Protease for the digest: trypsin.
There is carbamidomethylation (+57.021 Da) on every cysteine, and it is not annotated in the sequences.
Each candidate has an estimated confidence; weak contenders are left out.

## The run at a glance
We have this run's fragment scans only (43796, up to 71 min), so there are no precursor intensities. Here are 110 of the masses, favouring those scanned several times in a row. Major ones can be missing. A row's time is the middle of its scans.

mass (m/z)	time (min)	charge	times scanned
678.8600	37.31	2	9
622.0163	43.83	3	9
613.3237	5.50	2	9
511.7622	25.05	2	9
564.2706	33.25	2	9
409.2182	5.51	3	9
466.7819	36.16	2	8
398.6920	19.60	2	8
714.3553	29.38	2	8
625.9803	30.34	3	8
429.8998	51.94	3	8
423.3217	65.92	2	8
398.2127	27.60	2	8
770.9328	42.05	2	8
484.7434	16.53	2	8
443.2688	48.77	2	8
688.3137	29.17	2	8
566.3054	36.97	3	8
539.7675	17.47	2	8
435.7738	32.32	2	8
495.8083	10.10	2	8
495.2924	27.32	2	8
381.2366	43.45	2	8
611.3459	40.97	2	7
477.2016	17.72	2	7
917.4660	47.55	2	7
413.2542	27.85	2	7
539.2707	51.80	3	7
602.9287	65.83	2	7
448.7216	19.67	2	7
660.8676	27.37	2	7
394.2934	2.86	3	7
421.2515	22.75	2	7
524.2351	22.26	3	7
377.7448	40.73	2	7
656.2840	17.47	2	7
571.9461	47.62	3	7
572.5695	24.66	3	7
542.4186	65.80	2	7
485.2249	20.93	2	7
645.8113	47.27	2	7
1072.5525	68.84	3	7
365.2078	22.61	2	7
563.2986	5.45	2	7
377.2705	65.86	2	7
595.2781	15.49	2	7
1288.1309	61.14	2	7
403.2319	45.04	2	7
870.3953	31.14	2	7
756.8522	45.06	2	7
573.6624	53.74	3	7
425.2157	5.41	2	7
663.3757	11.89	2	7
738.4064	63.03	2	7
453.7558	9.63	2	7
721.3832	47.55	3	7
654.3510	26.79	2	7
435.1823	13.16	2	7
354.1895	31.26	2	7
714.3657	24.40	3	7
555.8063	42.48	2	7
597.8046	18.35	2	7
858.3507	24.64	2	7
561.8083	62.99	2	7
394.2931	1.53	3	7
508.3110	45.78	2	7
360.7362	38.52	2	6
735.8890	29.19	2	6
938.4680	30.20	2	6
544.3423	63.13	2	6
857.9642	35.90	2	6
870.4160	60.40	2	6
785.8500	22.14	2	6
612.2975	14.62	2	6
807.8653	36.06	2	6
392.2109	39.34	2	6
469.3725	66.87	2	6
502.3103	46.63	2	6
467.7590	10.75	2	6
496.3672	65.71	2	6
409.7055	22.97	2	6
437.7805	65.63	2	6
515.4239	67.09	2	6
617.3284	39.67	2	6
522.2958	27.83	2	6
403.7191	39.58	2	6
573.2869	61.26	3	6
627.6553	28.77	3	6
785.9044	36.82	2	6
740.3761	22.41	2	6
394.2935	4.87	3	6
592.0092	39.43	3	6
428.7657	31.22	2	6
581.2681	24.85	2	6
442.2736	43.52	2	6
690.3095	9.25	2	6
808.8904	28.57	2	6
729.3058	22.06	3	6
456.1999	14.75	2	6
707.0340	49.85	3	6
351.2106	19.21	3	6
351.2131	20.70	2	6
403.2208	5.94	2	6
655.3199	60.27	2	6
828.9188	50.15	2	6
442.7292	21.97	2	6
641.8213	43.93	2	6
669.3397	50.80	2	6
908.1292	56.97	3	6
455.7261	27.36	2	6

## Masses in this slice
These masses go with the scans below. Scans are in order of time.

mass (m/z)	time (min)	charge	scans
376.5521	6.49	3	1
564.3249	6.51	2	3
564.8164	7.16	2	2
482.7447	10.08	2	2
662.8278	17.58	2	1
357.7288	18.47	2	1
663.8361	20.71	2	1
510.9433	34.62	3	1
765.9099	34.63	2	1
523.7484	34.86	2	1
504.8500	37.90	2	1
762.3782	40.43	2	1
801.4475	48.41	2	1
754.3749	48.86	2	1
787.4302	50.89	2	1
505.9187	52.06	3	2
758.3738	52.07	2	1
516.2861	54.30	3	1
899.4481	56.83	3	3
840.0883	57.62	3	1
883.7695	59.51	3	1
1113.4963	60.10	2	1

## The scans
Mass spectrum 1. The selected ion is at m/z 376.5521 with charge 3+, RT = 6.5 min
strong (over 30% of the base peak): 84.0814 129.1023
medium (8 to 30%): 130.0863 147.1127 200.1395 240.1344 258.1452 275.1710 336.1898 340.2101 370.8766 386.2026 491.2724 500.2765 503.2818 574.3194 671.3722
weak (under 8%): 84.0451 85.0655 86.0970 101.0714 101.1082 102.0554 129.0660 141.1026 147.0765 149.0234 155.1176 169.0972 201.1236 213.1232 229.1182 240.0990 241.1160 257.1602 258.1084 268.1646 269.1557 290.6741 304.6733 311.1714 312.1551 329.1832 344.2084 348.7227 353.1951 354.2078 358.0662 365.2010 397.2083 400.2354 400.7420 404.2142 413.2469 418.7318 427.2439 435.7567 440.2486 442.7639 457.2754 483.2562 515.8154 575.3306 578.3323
Possible identities: {"KEAKPAVEQK": "99%"}
Labelled peaks: 147.1127 = y(1) | 275.1710 = y(2) | 404.2142 = y(3) | 503.2818 = y(4) | 574.3194 = y(5) | 671.3722 = y(6) | 336.1898 = y(6)^2 | 400.2354 = y(7)^2 | 435.7567 = y(8)^2 | 500.2765 = y(9)^2 | 258.1452 = b(2) | 329.1832 = b(3) | 457.2754 = b(4) | 427.2439 = b(8)^2 | 491.2724 = b(9)^2 | 129.1023 = y(1)-H2O | 130.0863 = y(1)-NH3 | 257.1602 = y(2)-H2O | 386.2026 = y(3)-H2O | 240.1344 = b(2)-H2O | 241.1160 = b(2)-NH3 | 311.1714 = b(3)-H2O | 312.1551 = b(3)-NH3 | 440.2486 = b(4)-NH3 | 269.1557 = b(5)-NH3^2 | 304.6733 = b(6)-NH3^2 | 354.2078 = b(7)-NH3^2 | 418.7318 = b(8)-NH3^2 | 101.1082 = a(1) | 370.8766 = prec-NH3^3 | 141.1026 = int(PA-CO) | 169.0972 = int(PA) | 200.1395 = int(AK) | 201.1236 = int(VE-CO) | 229.1182 = int(VE) | 240.0990 = int(EQ-H2O) | 258.1084 = int(EQ) | 268.1646 = int(PAV) | 397.2083 = int(PAVE) | 84.0451 = immonium E-H2O | 84.0814 = immonium K-NH3 | 101.0714 = immonium Q | 102.0554 = immonium E

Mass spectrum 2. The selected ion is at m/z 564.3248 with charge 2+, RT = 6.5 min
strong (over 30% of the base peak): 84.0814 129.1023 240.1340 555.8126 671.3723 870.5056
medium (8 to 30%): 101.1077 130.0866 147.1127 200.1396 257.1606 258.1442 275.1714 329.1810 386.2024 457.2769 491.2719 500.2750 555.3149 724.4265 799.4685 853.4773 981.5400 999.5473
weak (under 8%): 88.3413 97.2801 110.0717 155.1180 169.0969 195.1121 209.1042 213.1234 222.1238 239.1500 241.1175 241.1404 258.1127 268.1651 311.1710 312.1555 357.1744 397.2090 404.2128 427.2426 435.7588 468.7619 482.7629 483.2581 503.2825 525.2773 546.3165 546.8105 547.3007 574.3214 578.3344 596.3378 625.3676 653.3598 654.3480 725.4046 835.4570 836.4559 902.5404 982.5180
The same neutral mass as scan 1, in a different charge state and at about the same time. Recurring here: that scan's y(1), y(2), y(3), y(4), y(5), y(6), y(8)^2 and y(9)^2.
Possible identities: {"KEAKPAVEQK": "99%"}
Labelled peaks: 147.1127 = y(1) | 275.1714 = y(2) | 404.2128 = y(3) | 503.2825 = y(4) | 574.3214 = y(5) | 671.3723 = y(6) | 799.4685 = y(7) | 870.5056 = y(8) | 435.7588 = y(8)^2 | 999.5473 = y(9) | 500.2750 = y(9)^2 | 258.1442 = b(2) | 329.1810 = b(3) | 457.2769 = b(4) | 625.3676 = b(6) | 853.4773 = b(8) | 427.2426 = b(8)^2 | 981.5400 = b(9) | 491.2719 = b(9)^2 | 129.1023 = y(1)-H2O | 130.0866 = y(1)-NH3 | 257.1606 = y(2)-H2O | 386.2024 = y(3)-H2O | 653.3598 = y(6)-H2O | 654.3480 = y(6)-NH3 | 982.5180 = y(9)-NH3 | 240.1340 = b(2)-H2O | 241.1175 = b(2)-NH3 | 311.1710 = b(3)-H2O | 312.1555 = b(3)-NH3 | 836.4559 = b(8)-NH3 | 482.7629 = b(9)-NH3^2 | 101.1077 = a(1) | 555.3149 = prec-H2O^2 | 555.8126 = prec-NH3^2 | 169.0969 = int(PA) | 200.1396 = int(AK) | 268.1651 = int(PAV) | 357.1744 = int(VEQ) | 397.2090 = int(PAVE) | 84.0814 = immonium K-NH3

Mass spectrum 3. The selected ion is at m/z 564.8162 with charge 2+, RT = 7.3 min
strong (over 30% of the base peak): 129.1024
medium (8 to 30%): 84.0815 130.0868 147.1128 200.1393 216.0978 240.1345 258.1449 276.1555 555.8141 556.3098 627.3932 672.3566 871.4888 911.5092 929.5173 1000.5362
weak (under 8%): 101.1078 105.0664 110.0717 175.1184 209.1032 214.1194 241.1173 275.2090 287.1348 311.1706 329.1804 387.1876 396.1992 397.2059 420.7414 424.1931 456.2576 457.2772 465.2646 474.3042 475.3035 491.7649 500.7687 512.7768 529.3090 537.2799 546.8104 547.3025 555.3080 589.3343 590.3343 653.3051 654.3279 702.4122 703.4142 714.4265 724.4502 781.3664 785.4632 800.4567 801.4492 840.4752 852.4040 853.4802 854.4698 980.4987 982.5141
Compared with scan 2, the neutral mass is about 0.98 Da heavier. Shared peaks include that scan's b(2), b(3), b(4), b(8) and y(1). Moved by the same mass, divided by the ion's charge: that scan's b(9) to 982.5141, b(9)^2 to 491.7649, y(2) to 276.1555, y(6) to 672.3566, y(7) to 800.4567.
Possible identities: {"KEAKPAVEQ[+0.9840]K": "99%"}
Labelled peaks: 147.1128 = y(1) | 276.1555 = y(2) | 672.3566 = y(6) | 800.4567 = y(7) | 871.4888 = y(8) | 1000.5362 = y(9) | 500.7687 = y(9)^2 | 258.1449 = b(2) | 329.1804 = b(3) | 457.2772 = b(4) | 853.4802 = b(8) | 982.5141 = b(9) | 491.7649 = b(9)^2 | 129.1024 = y(1)-H2O | 130.0868 = y(1)-NH3 | 387.1876 = y(3)-H2O | 854.4698 = y(8)-NH3 | 240.1345 = b(2)-H2O | 241.1173 = b(2)-NH3 | 311.1706 = b(3)-H2O | 101.1078 = a(1) | 555.8141 = prec-H2O^2 | 397.2059 = int(PAVE) | 84.0815 = immonium K-NH3

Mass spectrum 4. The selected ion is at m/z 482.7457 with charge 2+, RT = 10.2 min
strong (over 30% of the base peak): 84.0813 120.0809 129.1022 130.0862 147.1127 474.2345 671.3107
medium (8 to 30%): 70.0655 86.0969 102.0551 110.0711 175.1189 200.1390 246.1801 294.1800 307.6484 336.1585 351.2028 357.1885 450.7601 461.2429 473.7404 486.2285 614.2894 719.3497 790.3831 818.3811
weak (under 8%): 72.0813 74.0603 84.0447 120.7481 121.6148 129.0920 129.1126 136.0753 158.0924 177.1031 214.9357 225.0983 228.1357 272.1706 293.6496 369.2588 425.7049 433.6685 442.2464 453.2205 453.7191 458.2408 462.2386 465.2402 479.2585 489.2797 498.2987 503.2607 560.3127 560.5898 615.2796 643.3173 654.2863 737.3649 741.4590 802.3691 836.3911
Possible identities: {"RAEEQGFK": "95%"}
Labelled peaks: 147.1127 = y(1) | 294.1800 = y(2) | 351.2028 = y(3) | 479.2585 = y(4) | 357.1885 = b(3) | 486.2285 = b(4) | 614.2894 = b(5) | 307.6484 = b(5)^2 | 671.3107 = b(6) | 336.1585 = b(6)^2 | 818.3811 = b(7) | 129.1022 = y(1)-H2O | 130.0862 = y(1)-NH3 | 462.2386 = y(4)-NH3 | 654.2863 = b(6)-NH3 | 129.1126 = a(1) | 643.3173 = a(6) | 790.3831 = a(7) | 473.7404 = prec-H2O^2 | 474.2345 = prec-NH3^2 | 84.0447 = immonium E-H2O | 84.0813 = immonium K-NH3 | 102.0551 = immonium E | 120.0809 = immonium F

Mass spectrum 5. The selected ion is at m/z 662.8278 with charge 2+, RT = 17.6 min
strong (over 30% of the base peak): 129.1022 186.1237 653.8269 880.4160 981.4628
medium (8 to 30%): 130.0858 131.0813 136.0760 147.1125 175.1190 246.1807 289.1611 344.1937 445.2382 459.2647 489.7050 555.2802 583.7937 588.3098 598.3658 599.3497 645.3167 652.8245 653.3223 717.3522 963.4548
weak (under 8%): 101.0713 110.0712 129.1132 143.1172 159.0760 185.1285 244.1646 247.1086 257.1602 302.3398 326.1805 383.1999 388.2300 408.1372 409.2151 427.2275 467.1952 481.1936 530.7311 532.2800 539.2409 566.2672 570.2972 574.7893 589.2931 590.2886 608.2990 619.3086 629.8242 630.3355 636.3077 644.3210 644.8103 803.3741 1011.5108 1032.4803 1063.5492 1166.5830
Possible identities: {"SAGKTYEEAVGGR": "99%"}
Labelled peaks: 175.1190 = y(1) | 289.1611 = y(3) | 388.2300 = y(4) | 459.2647 = y(5) | 588.3098 = y(6) | 717.3522 = y(7) | 880.4160 = y(8) | 981.4628 = y(9) | 555.2802 = y(10)^2 | 1166.5830 = y(11) | 583.7937 = y(11)^2 | 619.3086 = y(12)^2 | 159.0760 = b(2) | 344.1937 = b(4) | 445.2382 = b(5) | 608.2990 = b(6) | 570.2972 = y(6)-H2O | 963.4548 = y(9)-H2O | 574.7893 = y(11)-H2O^2 | 326.1805 = b(4)-H2O | 427.2275 = b(5)-H2O | 590.2886 = b(6)-H2O | 131.0813 = a(2) | 653.8269 = prec-H2O^2 | 186.1237 = int(GK) | 257.1602 = int(AGK) | 129.1132 = immonium R | 136.0760 = immonium Y

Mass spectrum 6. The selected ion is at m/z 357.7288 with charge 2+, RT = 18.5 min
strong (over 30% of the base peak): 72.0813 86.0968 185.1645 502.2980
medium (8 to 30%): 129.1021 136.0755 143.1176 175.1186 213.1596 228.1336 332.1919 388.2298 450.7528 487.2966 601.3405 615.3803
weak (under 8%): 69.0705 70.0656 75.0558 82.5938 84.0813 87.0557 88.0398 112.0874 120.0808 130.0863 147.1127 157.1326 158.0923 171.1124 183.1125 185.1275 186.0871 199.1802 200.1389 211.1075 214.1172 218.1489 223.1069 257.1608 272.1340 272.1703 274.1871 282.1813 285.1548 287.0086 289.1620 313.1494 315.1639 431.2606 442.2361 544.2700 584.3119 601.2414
Possible identities: {"VLAVNAK": "85%", "VIAVNAK": "10%"}
Labelled peaks for the first candidate: 147.1127 = y(1) | 218.1489 = y(2) | 332.1919 = y(3) | 431.2606 = y(4) | 502.2980 = y(5) | 615.3803 = y(6) | 213.1596 = b(2) | 129.1021 = y(1)-H2O | 130.0863 = y(1)-NH3 | 200.1389 = y(2)-H2O | 315.1639 = y(3)-NH3 | 185.1645 = a(2) | 143.1176 = int(AV-CO) | 157.1326 = int(LA-CO) | 158.0923 = int(NA-CO) | 171.1124 = int(AV) | 185.1275 = int(LA) | 186.0871 = int(NA) | 214.1172 = int(VN) | 285.1548 = int(AVN) | 72.0813 = immonium V | 84.0813 = immonium K-NH3 | 86.0968 = immonium L/I | 87.0557 = immonium N

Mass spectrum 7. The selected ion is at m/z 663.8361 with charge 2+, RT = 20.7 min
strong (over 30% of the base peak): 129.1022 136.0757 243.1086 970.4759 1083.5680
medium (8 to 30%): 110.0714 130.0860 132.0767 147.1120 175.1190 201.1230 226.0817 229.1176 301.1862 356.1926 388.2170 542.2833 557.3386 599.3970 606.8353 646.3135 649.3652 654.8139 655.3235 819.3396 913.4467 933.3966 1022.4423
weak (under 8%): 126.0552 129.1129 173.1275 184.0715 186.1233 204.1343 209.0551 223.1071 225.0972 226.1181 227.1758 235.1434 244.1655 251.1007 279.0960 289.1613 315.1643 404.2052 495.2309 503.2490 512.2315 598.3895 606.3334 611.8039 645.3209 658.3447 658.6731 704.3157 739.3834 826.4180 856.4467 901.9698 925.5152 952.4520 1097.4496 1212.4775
Possible identities: {"NQIGSSAMAYKR at M+1": "99%"}
Labelled peaks: 175.1190 = y(1) | 739.3834 = y(6) | 826.4180 = y(7) | 913.4467 = y(8) | 970.4759 = y(9) | 1083.5680 = y(10) | 542.2833 = y(10)^2 | 243.1086 = b(2) | 356.1926 = b(3) | 225.0972 = b(2)-H2O | 226.0817 = b(2)-NH3 | 654.8139 = prec-NH3^2 | 129.1129 = immonium R | 136.0757 = immonium Y

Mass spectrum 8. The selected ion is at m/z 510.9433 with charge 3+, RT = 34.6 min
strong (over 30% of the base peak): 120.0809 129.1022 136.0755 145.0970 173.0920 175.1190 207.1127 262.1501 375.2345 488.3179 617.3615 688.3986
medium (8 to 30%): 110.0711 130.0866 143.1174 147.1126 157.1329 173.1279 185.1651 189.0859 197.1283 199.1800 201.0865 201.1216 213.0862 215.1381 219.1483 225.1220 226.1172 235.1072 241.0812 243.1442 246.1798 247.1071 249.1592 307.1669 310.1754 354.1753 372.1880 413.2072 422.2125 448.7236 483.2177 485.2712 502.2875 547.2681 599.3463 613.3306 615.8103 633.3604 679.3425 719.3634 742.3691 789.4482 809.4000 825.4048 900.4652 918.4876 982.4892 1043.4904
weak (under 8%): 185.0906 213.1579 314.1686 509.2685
Possible identities: {"NKEIQETAEILSR": "99%"}
Labelled peaks: 175.1190 = y(1) | 262.1501 = y(2) | 375.2345 = y(3) | 488.3179 = y(4) | 617.3615 = y(5) | 688.3986 = y(6) | 789.4482 = y(7) | 918.4876 = y(8) | 243.1442 = b(2) | 372.1880 = b(3) | 485.2712 = b(4) | 613.3306 = b(5) | 307.1669 = b(5)^2 | 742.3691 = b(6) | 422.2125 = b(7)^2 | 1043.4904 = b(9) | 599.3463 = y(5)-H2O | 226.1172 = b(2)-NH3 | 354.1753 = b(3)-H2O | 825.4048 = b(7)-H2O | 413.2072 = b(7)-H2O^2 | 448.7236 = b(8)-H2O^2 | 145.0970 = int(TA-CO) | 173.0920 = int(TA) | 173.1279 = int(LS-CO) | 201.0865 = int(AE) | 201.1216 = int(LS) | 314.1686 = int(AEI)

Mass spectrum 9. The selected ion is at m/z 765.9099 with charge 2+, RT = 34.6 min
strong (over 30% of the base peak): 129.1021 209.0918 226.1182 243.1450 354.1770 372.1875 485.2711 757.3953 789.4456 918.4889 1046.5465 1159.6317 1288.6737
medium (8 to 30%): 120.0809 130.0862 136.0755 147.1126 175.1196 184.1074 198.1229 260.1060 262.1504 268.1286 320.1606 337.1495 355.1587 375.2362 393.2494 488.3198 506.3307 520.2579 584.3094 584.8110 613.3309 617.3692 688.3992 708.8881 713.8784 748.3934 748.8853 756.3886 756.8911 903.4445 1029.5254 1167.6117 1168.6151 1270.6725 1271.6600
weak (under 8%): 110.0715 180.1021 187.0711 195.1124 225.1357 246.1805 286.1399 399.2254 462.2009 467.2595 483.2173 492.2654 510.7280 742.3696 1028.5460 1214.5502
Same neutral mass as scan 8, in a different charge state and at about the same time. The peaks in common include scan 8's b(6), y(1), y(2), y(3), y(4), y(6), y(7) and y(8).
Possible identities: {"NKEIQETAEILSR": "99%"}
Labelled peaks: 175.1196 = y(1) | 262.1504 = y(2) | 375.2362 = y(3) | 488.3198 = y(4) | 688.3992 = y(6) | 789.4456 = y(7) | 918.4889 = y(8) | 1046.5465 = y(9) | 1159.6317 = y(10) | 1288.6737 = y(11) | 708.8881 = y(12)^2 | 243.1450 = b(2) | 372.1875 = b(3) | 485.2711 = b(4) | 613.3309 = b(5) | 742.3696 = b(6) | 1028.5460 = y(9)-H2O | 1029.5254 = y(9)-NH3 | 1270.6725 = y(11)-H2O | 225.1357 = b(2)-H2O | 226.1182 = b(2)-NH3 | 354.1770 = b(3)-H2O | 355.1587 = b(3)-NH3 | 467.2595 = b(4)-H2O | 757.3953 = prec-NH3^2

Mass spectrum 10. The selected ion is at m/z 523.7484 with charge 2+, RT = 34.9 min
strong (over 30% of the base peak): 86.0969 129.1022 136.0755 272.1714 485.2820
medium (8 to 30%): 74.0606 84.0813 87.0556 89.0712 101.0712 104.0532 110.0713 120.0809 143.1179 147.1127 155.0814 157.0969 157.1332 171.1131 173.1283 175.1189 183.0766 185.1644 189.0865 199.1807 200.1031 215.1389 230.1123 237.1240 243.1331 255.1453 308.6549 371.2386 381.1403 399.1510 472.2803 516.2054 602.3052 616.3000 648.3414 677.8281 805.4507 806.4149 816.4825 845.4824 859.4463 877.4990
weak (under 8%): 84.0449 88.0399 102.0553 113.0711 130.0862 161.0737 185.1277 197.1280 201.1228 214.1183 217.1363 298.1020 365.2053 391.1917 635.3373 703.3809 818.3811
Possible identities: {"[-17.0265]-QADTYNVPR": "99%"}
Labelled peaks: 175.1189 = y(1) | 272.1714 = y(2) | 371.2386 = y(3) | 485.2820 = y(4) | 648.3414 = y(5) | 183.0766 = b(2) | 298.1020 = b(3) | 399.1510 = b(4) | 255.1453 = y(2)-NH3 | 381.1403 = b(4)-H2O | 84.0449 = a(1) | 155.0814 = a(2) | 74.0606 = immonium T | 87.0556 = immonium N | 88.0399 = immonium D | 101.0712 = immonium Q | 136.0755 = immonium Y

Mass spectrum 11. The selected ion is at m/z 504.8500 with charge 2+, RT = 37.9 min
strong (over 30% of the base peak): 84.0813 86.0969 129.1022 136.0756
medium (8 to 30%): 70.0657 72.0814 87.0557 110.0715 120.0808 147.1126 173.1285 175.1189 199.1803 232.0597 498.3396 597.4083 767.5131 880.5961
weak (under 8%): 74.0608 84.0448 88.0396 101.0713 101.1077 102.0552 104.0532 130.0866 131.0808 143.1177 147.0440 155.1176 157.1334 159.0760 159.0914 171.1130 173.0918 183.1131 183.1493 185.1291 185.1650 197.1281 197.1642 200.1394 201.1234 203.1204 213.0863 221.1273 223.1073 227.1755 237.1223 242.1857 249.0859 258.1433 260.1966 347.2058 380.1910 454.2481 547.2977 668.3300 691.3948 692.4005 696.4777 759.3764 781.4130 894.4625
Possible identities: {"KLAVIPVLR": "65%"}
Labelled peaks: 175.1189 = y(1) | 597.4083 = y(5) | 696.4777 = y(6) | 767.5131 = y(7) | 880.5961 = y(8) | 242.1857 = b(2) | 101.1077 = a(1) | 70.0657 = immonium P | 72.0814 = immonium V | 84.0813 = immonium K-NH3 | 86.0969 = immonium L/I

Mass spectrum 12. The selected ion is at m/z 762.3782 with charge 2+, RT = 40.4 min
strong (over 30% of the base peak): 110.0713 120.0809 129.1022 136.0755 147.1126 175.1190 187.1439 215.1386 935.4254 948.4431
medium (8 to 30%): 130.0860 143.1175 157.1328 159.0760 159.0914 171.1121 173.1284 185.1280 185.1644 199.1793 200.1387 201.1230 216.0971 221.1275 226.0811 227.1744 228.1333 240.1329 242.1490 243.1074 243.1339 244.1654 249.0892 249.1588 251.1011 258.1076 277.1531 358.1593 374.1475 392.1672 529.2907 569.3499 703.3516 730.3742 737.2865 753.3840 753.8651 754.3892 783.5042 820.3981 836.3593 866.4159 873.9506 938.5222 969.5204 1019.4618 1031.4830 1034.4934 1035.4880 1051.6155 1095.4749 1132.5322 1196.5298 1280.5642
Possible identities: {"TILTM[+15.9949]PETMSVER": "99%"}
Labelled peaks: 175.1190 = y(1) | 948.4431 = y(8) | 1095.4749 = y(9) | 1196.5298 = y(10) | 215.1386 = b(2) | 1034.4934 = b(9) | 1031.4830 = y(9)-CH4SO | 1132.5322 = y(10)-CH4SO | 187.1439 = a(2) | 730.3742 = prec-CH4SO^2 | 753.8651 = prec-NH3^2 | 1035.4880 = b(9) iso1

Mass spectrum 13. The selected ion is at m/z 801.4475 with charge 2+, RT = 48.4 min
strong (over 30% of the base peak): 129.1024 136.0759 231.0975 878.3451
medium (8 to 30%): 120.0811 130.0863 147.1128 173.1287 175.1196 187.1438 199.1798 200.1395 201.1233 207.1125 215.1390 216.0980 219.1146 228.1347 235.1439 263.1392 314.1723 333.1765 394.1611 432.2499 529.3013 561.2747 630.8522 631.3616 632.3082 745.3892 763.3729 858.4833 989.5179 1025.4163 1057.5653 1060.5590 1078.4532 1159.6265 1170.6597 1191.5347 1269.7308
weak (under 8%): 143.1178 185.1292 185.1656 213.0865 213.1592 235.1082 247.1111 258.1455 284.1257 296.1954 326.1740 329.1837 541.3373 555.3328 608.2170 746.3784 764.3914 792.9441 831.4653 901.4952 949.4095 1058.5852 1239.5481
Possible identities: {"AKELVAMLLAGGQGSR at M+1": "90%"}
Labelled peaks: 175.1196 = y(1) | 561.2747 = y(6) | 632.3082 = y(7) | 745.3892 = y(8) | 858.4833 = y(9) | 989.5179 = y(10) | 1060.5590 = y(11) | 1159.6265 = y(12) | 200.1395 = b(2) | 329.1837 = b(3) | 541.3373 = b(5)

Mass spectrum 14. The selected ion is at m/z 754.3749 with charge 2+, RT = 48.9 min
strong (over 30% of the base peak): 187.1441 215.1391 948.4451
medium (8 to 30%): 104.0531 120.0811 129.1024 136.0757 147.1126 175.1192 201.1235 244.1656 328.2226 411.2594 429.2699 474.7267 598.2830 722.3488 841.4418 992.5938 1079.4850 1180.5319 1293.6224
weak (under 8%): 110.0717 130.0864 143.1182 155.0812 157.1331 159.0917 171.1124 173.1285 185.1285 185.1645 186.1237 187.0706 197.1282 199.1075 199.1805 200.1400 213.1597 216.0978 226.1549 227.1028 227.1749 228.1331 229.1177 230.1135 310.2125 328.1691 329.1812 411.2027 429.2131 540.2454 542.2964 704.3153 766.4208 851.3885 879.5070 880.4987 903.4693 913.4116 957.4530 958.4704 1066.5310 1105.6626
Relative to scan 12, this peptide measures about 16.01 Da lighter. The peaks in common include scan 12's b(2), y(1) and y(8). Shifted by that mass: scan 12's y(9) to 1079.4850, y(10) to 1180.5319.
Possible identities: {"TILTMPETMSVER": "99%"}
Labelled peaks: 175.1192 = y(1) | 722.3488 = y(6) | 851.3885 = y(7) | 948.4451 = y(8) | 474.7267 = y(8)^2 | 1079.4850 = y(9) | 540.2454 = y(9)^2 | 1180.5319 = y(10) | 1293.6224 = y(11) | 215.1391 = b(2) | 328.2226 = b(3) | 429.2699 = b(4) | 197.1282 = b(2)-H2O | 310.2125 = b(3)-H2O | 411.2594 = b(4)-H2O | 542.2964 = b(5)-H2O | 187.1441 = a(2) | 199.1075 = int(PE-CO) | 199.1805 = int(IL-CO) | 201.1235 = int(VE-CO) | 227.1028 = int(PE) | 227.1749 = int(IL) | 229.1177 = int(VE) | 104.0531 = immonium M

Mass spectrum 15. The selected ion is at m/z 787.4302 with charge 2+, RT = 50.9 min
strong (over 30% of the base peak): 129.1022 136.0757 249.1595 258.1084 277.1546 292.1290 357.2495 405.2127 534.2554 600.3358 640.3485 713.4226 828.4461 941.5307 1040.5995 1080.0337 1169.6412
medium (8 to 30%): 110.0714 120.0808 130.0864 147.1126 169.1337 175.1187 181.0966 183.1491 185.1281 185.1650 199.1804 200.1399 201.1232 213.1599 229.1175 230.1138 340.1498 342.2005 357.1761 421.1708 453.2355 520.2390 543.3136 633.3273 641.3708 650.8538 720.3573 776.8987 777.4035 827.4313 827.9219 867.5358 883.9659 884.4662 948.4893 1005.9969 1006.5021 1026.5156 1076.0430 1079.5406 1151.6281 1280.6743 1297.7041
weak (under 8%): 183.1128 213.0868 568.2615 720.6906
Possible identities: none found

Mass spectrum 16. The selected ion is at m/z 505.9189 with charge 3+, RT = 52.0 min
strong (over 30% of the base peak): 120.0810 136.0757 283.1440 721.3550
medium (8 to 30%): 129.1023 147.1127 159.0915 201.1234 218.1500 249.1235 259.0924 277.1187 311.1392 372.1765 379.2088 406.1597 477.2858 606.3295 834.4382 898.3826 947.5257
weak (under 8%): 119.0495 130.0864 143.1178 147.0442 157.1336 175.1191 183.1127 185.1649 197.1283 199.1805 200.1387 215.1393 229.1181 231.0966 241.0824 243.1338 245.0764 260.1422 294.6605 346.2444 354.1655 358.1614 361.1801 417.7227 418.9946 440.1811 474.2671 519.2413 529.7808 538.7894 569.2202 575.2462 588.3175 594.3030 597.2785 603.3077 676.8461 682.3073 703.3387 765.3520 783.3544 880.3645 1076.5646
Possible identities: {"YFEELIDEMKAK": "99%"}
Labelled peaks: 147.1127 = y(1) | 218.1500 = y(2) | 346.2444 = y(3) | 477.2858 = y(4) | 606.3295 = y(5) | 721.3550 = y(6) | 361.1801 = y(6)^2 | 834.4382 = y(7) | 417.7227 = y(7)^2 | 947.5257 = y(8) | 474.2671 = y(8)^2 | 1076.5646 = y(9) | 538.7894 = y(9)^2 | 603.3077 = y(10)^2 | 676.8461 = y(11)^2 | 311.1392 = b(2) | 440.1811 = b(3) | 569.2202 = b(4) | 682.3073 = b(5) | 129.1023 = y(1)-H2O | 130.0864 = y(1)-NH3 | 200.1387 = y(2)-H2O | 201.1234 = y(2)-NH3 | 588.3175 = y(5)-H2O | 294.6605 = y(5)-H2O^2 | 703.3387 = y(6)-H2O | 529.7808 = y(9)-H2O^2 | 594.3030 = y(10)-H2O^2 | 283.1440 = a(2) | 215.1393 = int(EL-CO) | 229.1181 = int(ID) | 231.0966 = int(EE-CO) | 241.0824 = int(EE-H2O) | 243.1338 = int(EL) | 245.0764 = int(DE) | 249.1235 = int(FE-CO) | 259.0924 = int(EE) | 260.1422 = int(MK) | 277.1187 = int(FE) | 354.1655 = int(EEL-H2O) | 358.1614 = int(IDE) | 372.1765 = int(EEL) | 406.1597 = int(FEE) | 519.2413 = int(FEEL) | 120.0810 = immonium F | 136.0757 = immonium Y

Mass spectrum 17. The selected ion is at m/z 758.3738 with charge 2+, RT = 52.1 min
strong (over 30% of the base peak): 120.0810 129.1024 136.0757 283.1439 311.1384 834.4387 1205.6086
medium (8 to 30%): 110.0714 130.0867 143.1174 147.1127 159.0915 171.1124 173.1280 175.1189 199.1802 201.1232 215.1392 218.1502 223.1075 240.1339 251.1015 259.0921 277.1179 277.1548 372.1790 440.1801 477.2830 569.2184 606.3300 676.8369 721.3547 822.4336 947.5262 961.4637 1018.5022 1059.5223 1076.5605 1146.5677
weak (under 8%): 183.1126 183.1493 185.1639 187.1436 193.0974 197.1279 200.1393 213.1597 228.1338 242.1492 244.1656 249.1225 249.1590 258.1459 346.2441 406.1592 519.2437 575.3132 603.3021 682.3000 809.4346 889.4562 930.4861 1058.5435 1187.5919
Same neutral mass as scan 16, at another charge and at about the same time. Recurring here: that scan's y(4), y(5), y(6), y(7), y(8), y(9), y(10)^2 and y(11)^2.
Possible identities: {"YFEELIDEMKAK": "99%"}
Labelled peaks: 147.1127 = y(1) | 218.1502 = y(2) | 346.2441 = y(3) | 477.2830 = y(4) | 606.3300 = y(5) | 721.3547 = y(6) | 834.4387 = y(7) | 947.5262 = y(8) | 1076.5605 = y(9) | 1205.6086 = y(10) | 603.3021 = y(10)^2 | 676.8369 = y(11)^2 | 311.1384 = b(2) | 440.1801 = b(3) | 569.2184 = b(4) | 682.3000 = b(5) | 129.1024 = y(1)-H2O | 130.0867 = y(1)-NH3 | 200.1393 = y(2)-H2O | 201.1232 = y(2)-NH3 | 930.4861 = y(8)-NH3 | 1058.5435 = y(9)-H2O | 1059.5223 = y(9)-NH3 | 1187.5919 = y(10)-H2O | 283.1439 = a(2) | 249.1225 = int(FE-CO) | 259.0921 = int(EE) | 277.1179 = int(FE) | 372.1790 = int(EEL) | 406.1592 = int(FEE) | 519.2437 = int(FEEL) | 120.0810 = immonium F | 136.0757 = immonium Y

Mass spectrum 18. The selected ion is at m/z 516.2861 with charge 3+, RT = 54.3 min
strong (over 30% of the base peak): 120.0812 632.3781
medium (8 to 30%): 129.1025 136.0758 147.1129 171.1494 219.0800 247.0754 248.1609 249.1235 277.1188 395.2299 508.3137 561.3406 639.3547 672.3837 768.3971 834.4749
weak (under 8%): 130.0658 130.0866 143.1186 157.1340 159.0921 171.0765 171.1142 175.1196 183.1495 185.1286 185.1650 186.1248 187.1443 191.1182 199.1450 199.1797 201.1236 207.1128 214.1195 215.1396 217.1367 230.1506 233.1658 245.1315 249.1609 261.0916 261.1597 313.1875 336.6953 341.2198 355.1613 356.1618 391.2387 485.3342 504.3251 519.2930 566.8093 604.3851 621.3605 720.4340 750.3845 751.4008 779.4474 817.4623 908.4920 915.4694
Possible identities: {"KYVIGAFEMLFTK": "90%"}
Labelled peaks: 147.1129 = y(1) | 248.1609 = y(2) | 395.2299 = y(3) | 508.3137 = y(4) | 639.3547 = y(5) | 768.3971 = y(6) | 915.4694 = y(7) | 391.2387 = b(3) | 561.3406 = b(5) | 632.3781 = b(6) | 779.4474 = b(7) | 908.4920 = b(8) | 129.1025 = y(1)-H2O | 130.0866 = y(1)-NH3 | 230.1506 = y(2)-H2O | 750.3845 = y(6)-H2O | 604.3851 = a(6) | 143.1186 = int(IG-CO) | 171.1142 = int(IG) | 217.1367 = int(ML-CO) | 233.1658 = int(LF-CO) | 245.1315 = int(ML) | 249.1235 = int(FT) | 261.0916 = int(EM) | 261.1597 = int(LF) | 277.1188 = int(FE) | 341.2198 = int(VIGA) | 120.0812 = immonium F | 136.0758 = immonium Y
Probable co-eluting peptide: VVNVVDLFK (2+), giving 199.1450 = b(2) | 313.1875 = b(3) | 621.3605 = y(5) | 720.4340 = y(6) | 834.4749 = y(7)

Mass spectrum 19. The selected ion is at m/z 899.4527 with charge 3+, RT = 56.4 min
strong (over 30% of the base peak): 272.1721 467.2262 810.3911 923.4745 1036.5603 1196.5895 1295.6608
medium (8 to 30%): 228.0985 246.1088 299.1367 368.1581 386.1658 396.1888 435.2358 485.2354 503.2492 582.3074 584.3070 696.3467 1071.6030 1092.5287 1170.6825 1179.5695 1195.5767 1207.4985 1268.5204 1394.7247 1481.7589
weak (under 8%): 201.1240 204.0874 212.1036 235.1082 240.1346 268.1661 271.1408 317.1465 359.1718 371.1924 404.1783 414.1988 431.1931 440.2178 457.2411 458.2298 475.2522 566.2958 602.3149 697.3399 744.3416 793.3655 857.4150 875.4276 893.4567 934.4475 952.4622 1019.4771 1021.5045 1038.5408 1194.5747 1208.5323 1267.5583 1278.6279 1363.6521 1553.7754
Possible identities: not identified
Several fragments fit a peptide of similar m/z: SGTASVVCLLNNFYPR (2+), giving 246.1088 = b(3) | 272.1721 = y(2) | 317.1465 = b(4) | 404.1783 = b(5) | 435.2358 = y(3) | 503.2492 = b(6) | 582.3074 = y(4) | 602.3149 = b(7) | 696.3467 = y(5) | 810.3911 = y(6) | 875.4276 = b(9) | 923.4745 = y(7) | 1036.5603 = y(8) | 1196.5895 = y(9) | 1295.6608 = y(10) | 1394.7247 = y(11) | 1481.7589 = y(12)

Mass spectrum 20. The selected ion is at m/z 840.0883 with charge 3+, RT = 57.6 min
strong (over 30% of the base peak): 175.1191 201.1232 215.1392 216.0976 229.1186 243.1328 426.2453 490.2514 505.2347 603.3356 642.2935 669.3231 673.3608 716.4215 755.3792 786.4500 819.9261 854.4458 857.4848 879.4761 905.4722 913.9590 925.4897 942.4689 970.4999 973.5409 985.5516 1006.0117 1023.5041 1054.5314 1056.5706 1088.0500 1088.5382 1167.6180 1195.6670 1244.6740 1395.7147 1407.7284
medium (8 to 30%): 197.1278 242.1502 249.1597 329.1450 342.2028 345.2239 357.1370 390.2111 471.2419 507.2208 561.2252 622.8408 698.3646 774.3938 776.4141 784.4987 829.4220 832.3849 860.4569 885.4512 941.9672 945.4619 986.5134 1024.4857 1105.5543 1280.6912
Possible identities: {"GATNYAIGMSGVDIIEAVLHDTNR at M+1": "99%"}
Labelled peaks: 175.1191 = y(1) | 390.2111 = y(3) | 505.2347 = y(4) | 642.2935 = y(5) | 755.3792 = y(6) | 854.4458 = y(7) | 925.4897 = y(8) | 1054.5314 = y(9) | 1167.6180 = y(10) | 1280.6912 = y(11) | 1395.7147 = y(12) | 698.3646 = y(12)^2 | 776.4141 = y(14)^2 | 819.9261 = y(15)^2 | 885.4512 = y(16)^2 | 913.9590 = y(17)^2 | 970.4999 = y(18)^2 | 1006.0117 = y(19)^2 | 507.2208 = b(5) | 561.2252 = b(6)-NH3 | 242.1502 = int(AIG) | 342.2028 = int(DII) | 471.2419 = int(DIIE)

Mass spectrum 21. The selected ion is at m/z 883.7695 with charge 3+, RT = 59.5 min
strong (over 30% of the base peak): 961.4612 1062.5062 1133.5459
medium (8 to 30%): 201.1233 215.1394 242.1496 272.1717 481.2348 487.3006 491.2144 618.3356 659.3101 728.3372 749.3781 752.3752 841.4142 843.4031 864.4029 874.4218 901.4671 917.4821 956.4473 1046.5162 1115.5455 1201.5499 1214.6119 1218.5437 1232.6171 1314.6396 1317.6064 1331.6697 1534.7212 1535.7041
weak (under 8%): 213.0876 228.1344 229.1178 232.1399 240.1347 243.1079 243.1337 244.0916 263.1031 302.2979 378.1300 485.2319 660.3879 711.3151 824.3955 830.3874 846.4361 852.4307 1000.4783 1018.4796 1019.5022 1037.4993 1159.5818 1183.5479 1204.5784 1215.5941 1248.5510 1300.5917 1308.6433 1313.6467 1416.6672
Possible identities: {"IQNEGWLDFDVVVATPDMMGVVGR at M+1": "99%"}
Labelled peaks: 232.1399 = y(2) | 487.3006 = y(5) | 618.3356 = y(6) | 749.3781 = y(7) | 864.4029 = y(8) | 961.4612 = y(9) | 481.2348 = y(9)^2 | 1062.5062 = y(10) | 1133.5459 = y(11) | 1232.6171 = y(12) | 1331.6697 = y(13) | 242.1496 = b(2) | 485.2319 = b(4) | 728.3372 = b(6) | 841.4142 = b(7) | 956.4473 = b(8) | 1218.5437 = b(10) | 1317.6064 = b(11) | 1416.6672 = b(12) | 1115.5455 = y(11)-H2O | 1214.6119 = y(12)-H2O | 1215.5941 = y(12)-NH3 | 1313.6467 = y(13)-H2O | 1314.6396 = y(13)-NH3 | 711.3151 = b(6)-NH3 | 824.3955 = b(7)-NH3 | 1300.5917 = b(11)-NH3 | 201.1233 = int(LD-CO) | 213.0876 = int(PD) | 229.1178 = int(LD) | 243.1079 = int(QN) | 244.0916 = int(NE) | 263.1031 = int(DF) | 378.1300 = int(DFD) | 491.2144 = int(LDFD)

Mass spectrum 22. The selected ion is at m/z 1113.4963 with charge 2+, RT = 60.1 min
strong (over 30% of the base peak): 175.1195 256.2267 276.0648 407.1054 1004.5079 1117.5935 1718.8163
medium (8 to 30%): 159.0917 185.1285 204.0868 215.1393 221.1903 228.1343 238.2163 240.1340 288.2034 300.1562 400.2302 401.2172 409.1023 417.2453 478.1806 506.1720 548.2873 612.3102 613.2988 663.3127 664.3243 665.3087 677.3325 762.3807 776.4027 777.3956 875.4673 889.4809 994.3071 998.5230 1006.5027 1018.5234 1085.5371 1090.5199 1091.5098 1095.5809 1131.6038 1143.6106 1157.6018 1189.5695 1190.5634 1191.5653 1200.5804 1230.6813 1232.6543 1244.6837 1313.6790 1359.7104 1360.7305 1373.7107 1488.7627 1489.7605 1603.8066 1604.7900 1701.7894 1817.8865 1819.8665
Possible identities: {"CDMVDDDELLELVEMEIR at M+2": "80%", "CDMVDDEELLELVEMEVR at M+2": "20%"}
Labelled peaks for the first candidate: 175.1195 = y(1) | 288.2034 = y(2) | 417.2453 = y(3) | 548.2873 = y(4) | 677.3325 = y(5) | 776.4027 = y(6) | 889.4809 = y(7) | 1018.5234 = y(8) | 1131.6038 = y(9) | 1244.6837 = y(10) | 1488.7627 = y(12) | 1718.8163 = y(14) | 1817.8865 = y(15) | 276.0648 = b(2) | 407.1054 = b(3) | 506.1720 = b(4) | 1701.7894 = y(14)-NH3 | 478.1806 = a(4) | 1489.7605 = y(12) iso1

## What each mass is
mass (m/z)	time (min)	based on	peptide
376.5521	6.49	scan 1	KEAKPAVEQK
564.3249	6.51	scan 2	KEAKPAVEQK
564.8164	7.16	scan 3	KEAKPAVEQ[+0.9840]K
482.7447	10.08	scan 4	RAEEQGFK
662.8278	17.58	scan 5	SAGKTYEEAVGGR
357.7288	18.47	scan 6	VLAVNAK
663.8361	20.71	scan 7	NQIGSSAMAYKR at M+1
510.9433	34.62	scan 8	NKEIQETAEILSR
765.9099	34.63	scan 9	NKEIQETAEILSR
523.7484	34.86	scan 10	[-17.0265]-QADTYNVPR
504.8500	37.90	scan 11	KLAVIPVLR (uncertain)
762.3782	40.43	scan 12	TILTM[+15.9949]PETMSVER
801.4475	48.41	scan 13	AKELVAMLLAGGQGSR at M+1
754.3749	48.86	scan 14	TILTMPETMSVER
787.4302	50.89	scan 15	unknown
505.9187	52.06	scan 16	YFEELIDEMKAK
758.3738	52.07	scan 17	YFEELIDEMKAK
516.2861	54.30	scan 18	KYVIGAFEMLFTK
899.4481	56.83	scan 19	unknown
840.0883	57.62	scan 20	GATNYAIGMSGVDIIEAVLHDTNR at M+1
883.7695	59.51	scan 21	IQNEGWLDFDVVVATPDMMGVVGR at M+1
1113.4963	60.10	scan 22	CDMVDDDELLELVEMEIR at M+2 (uncertain)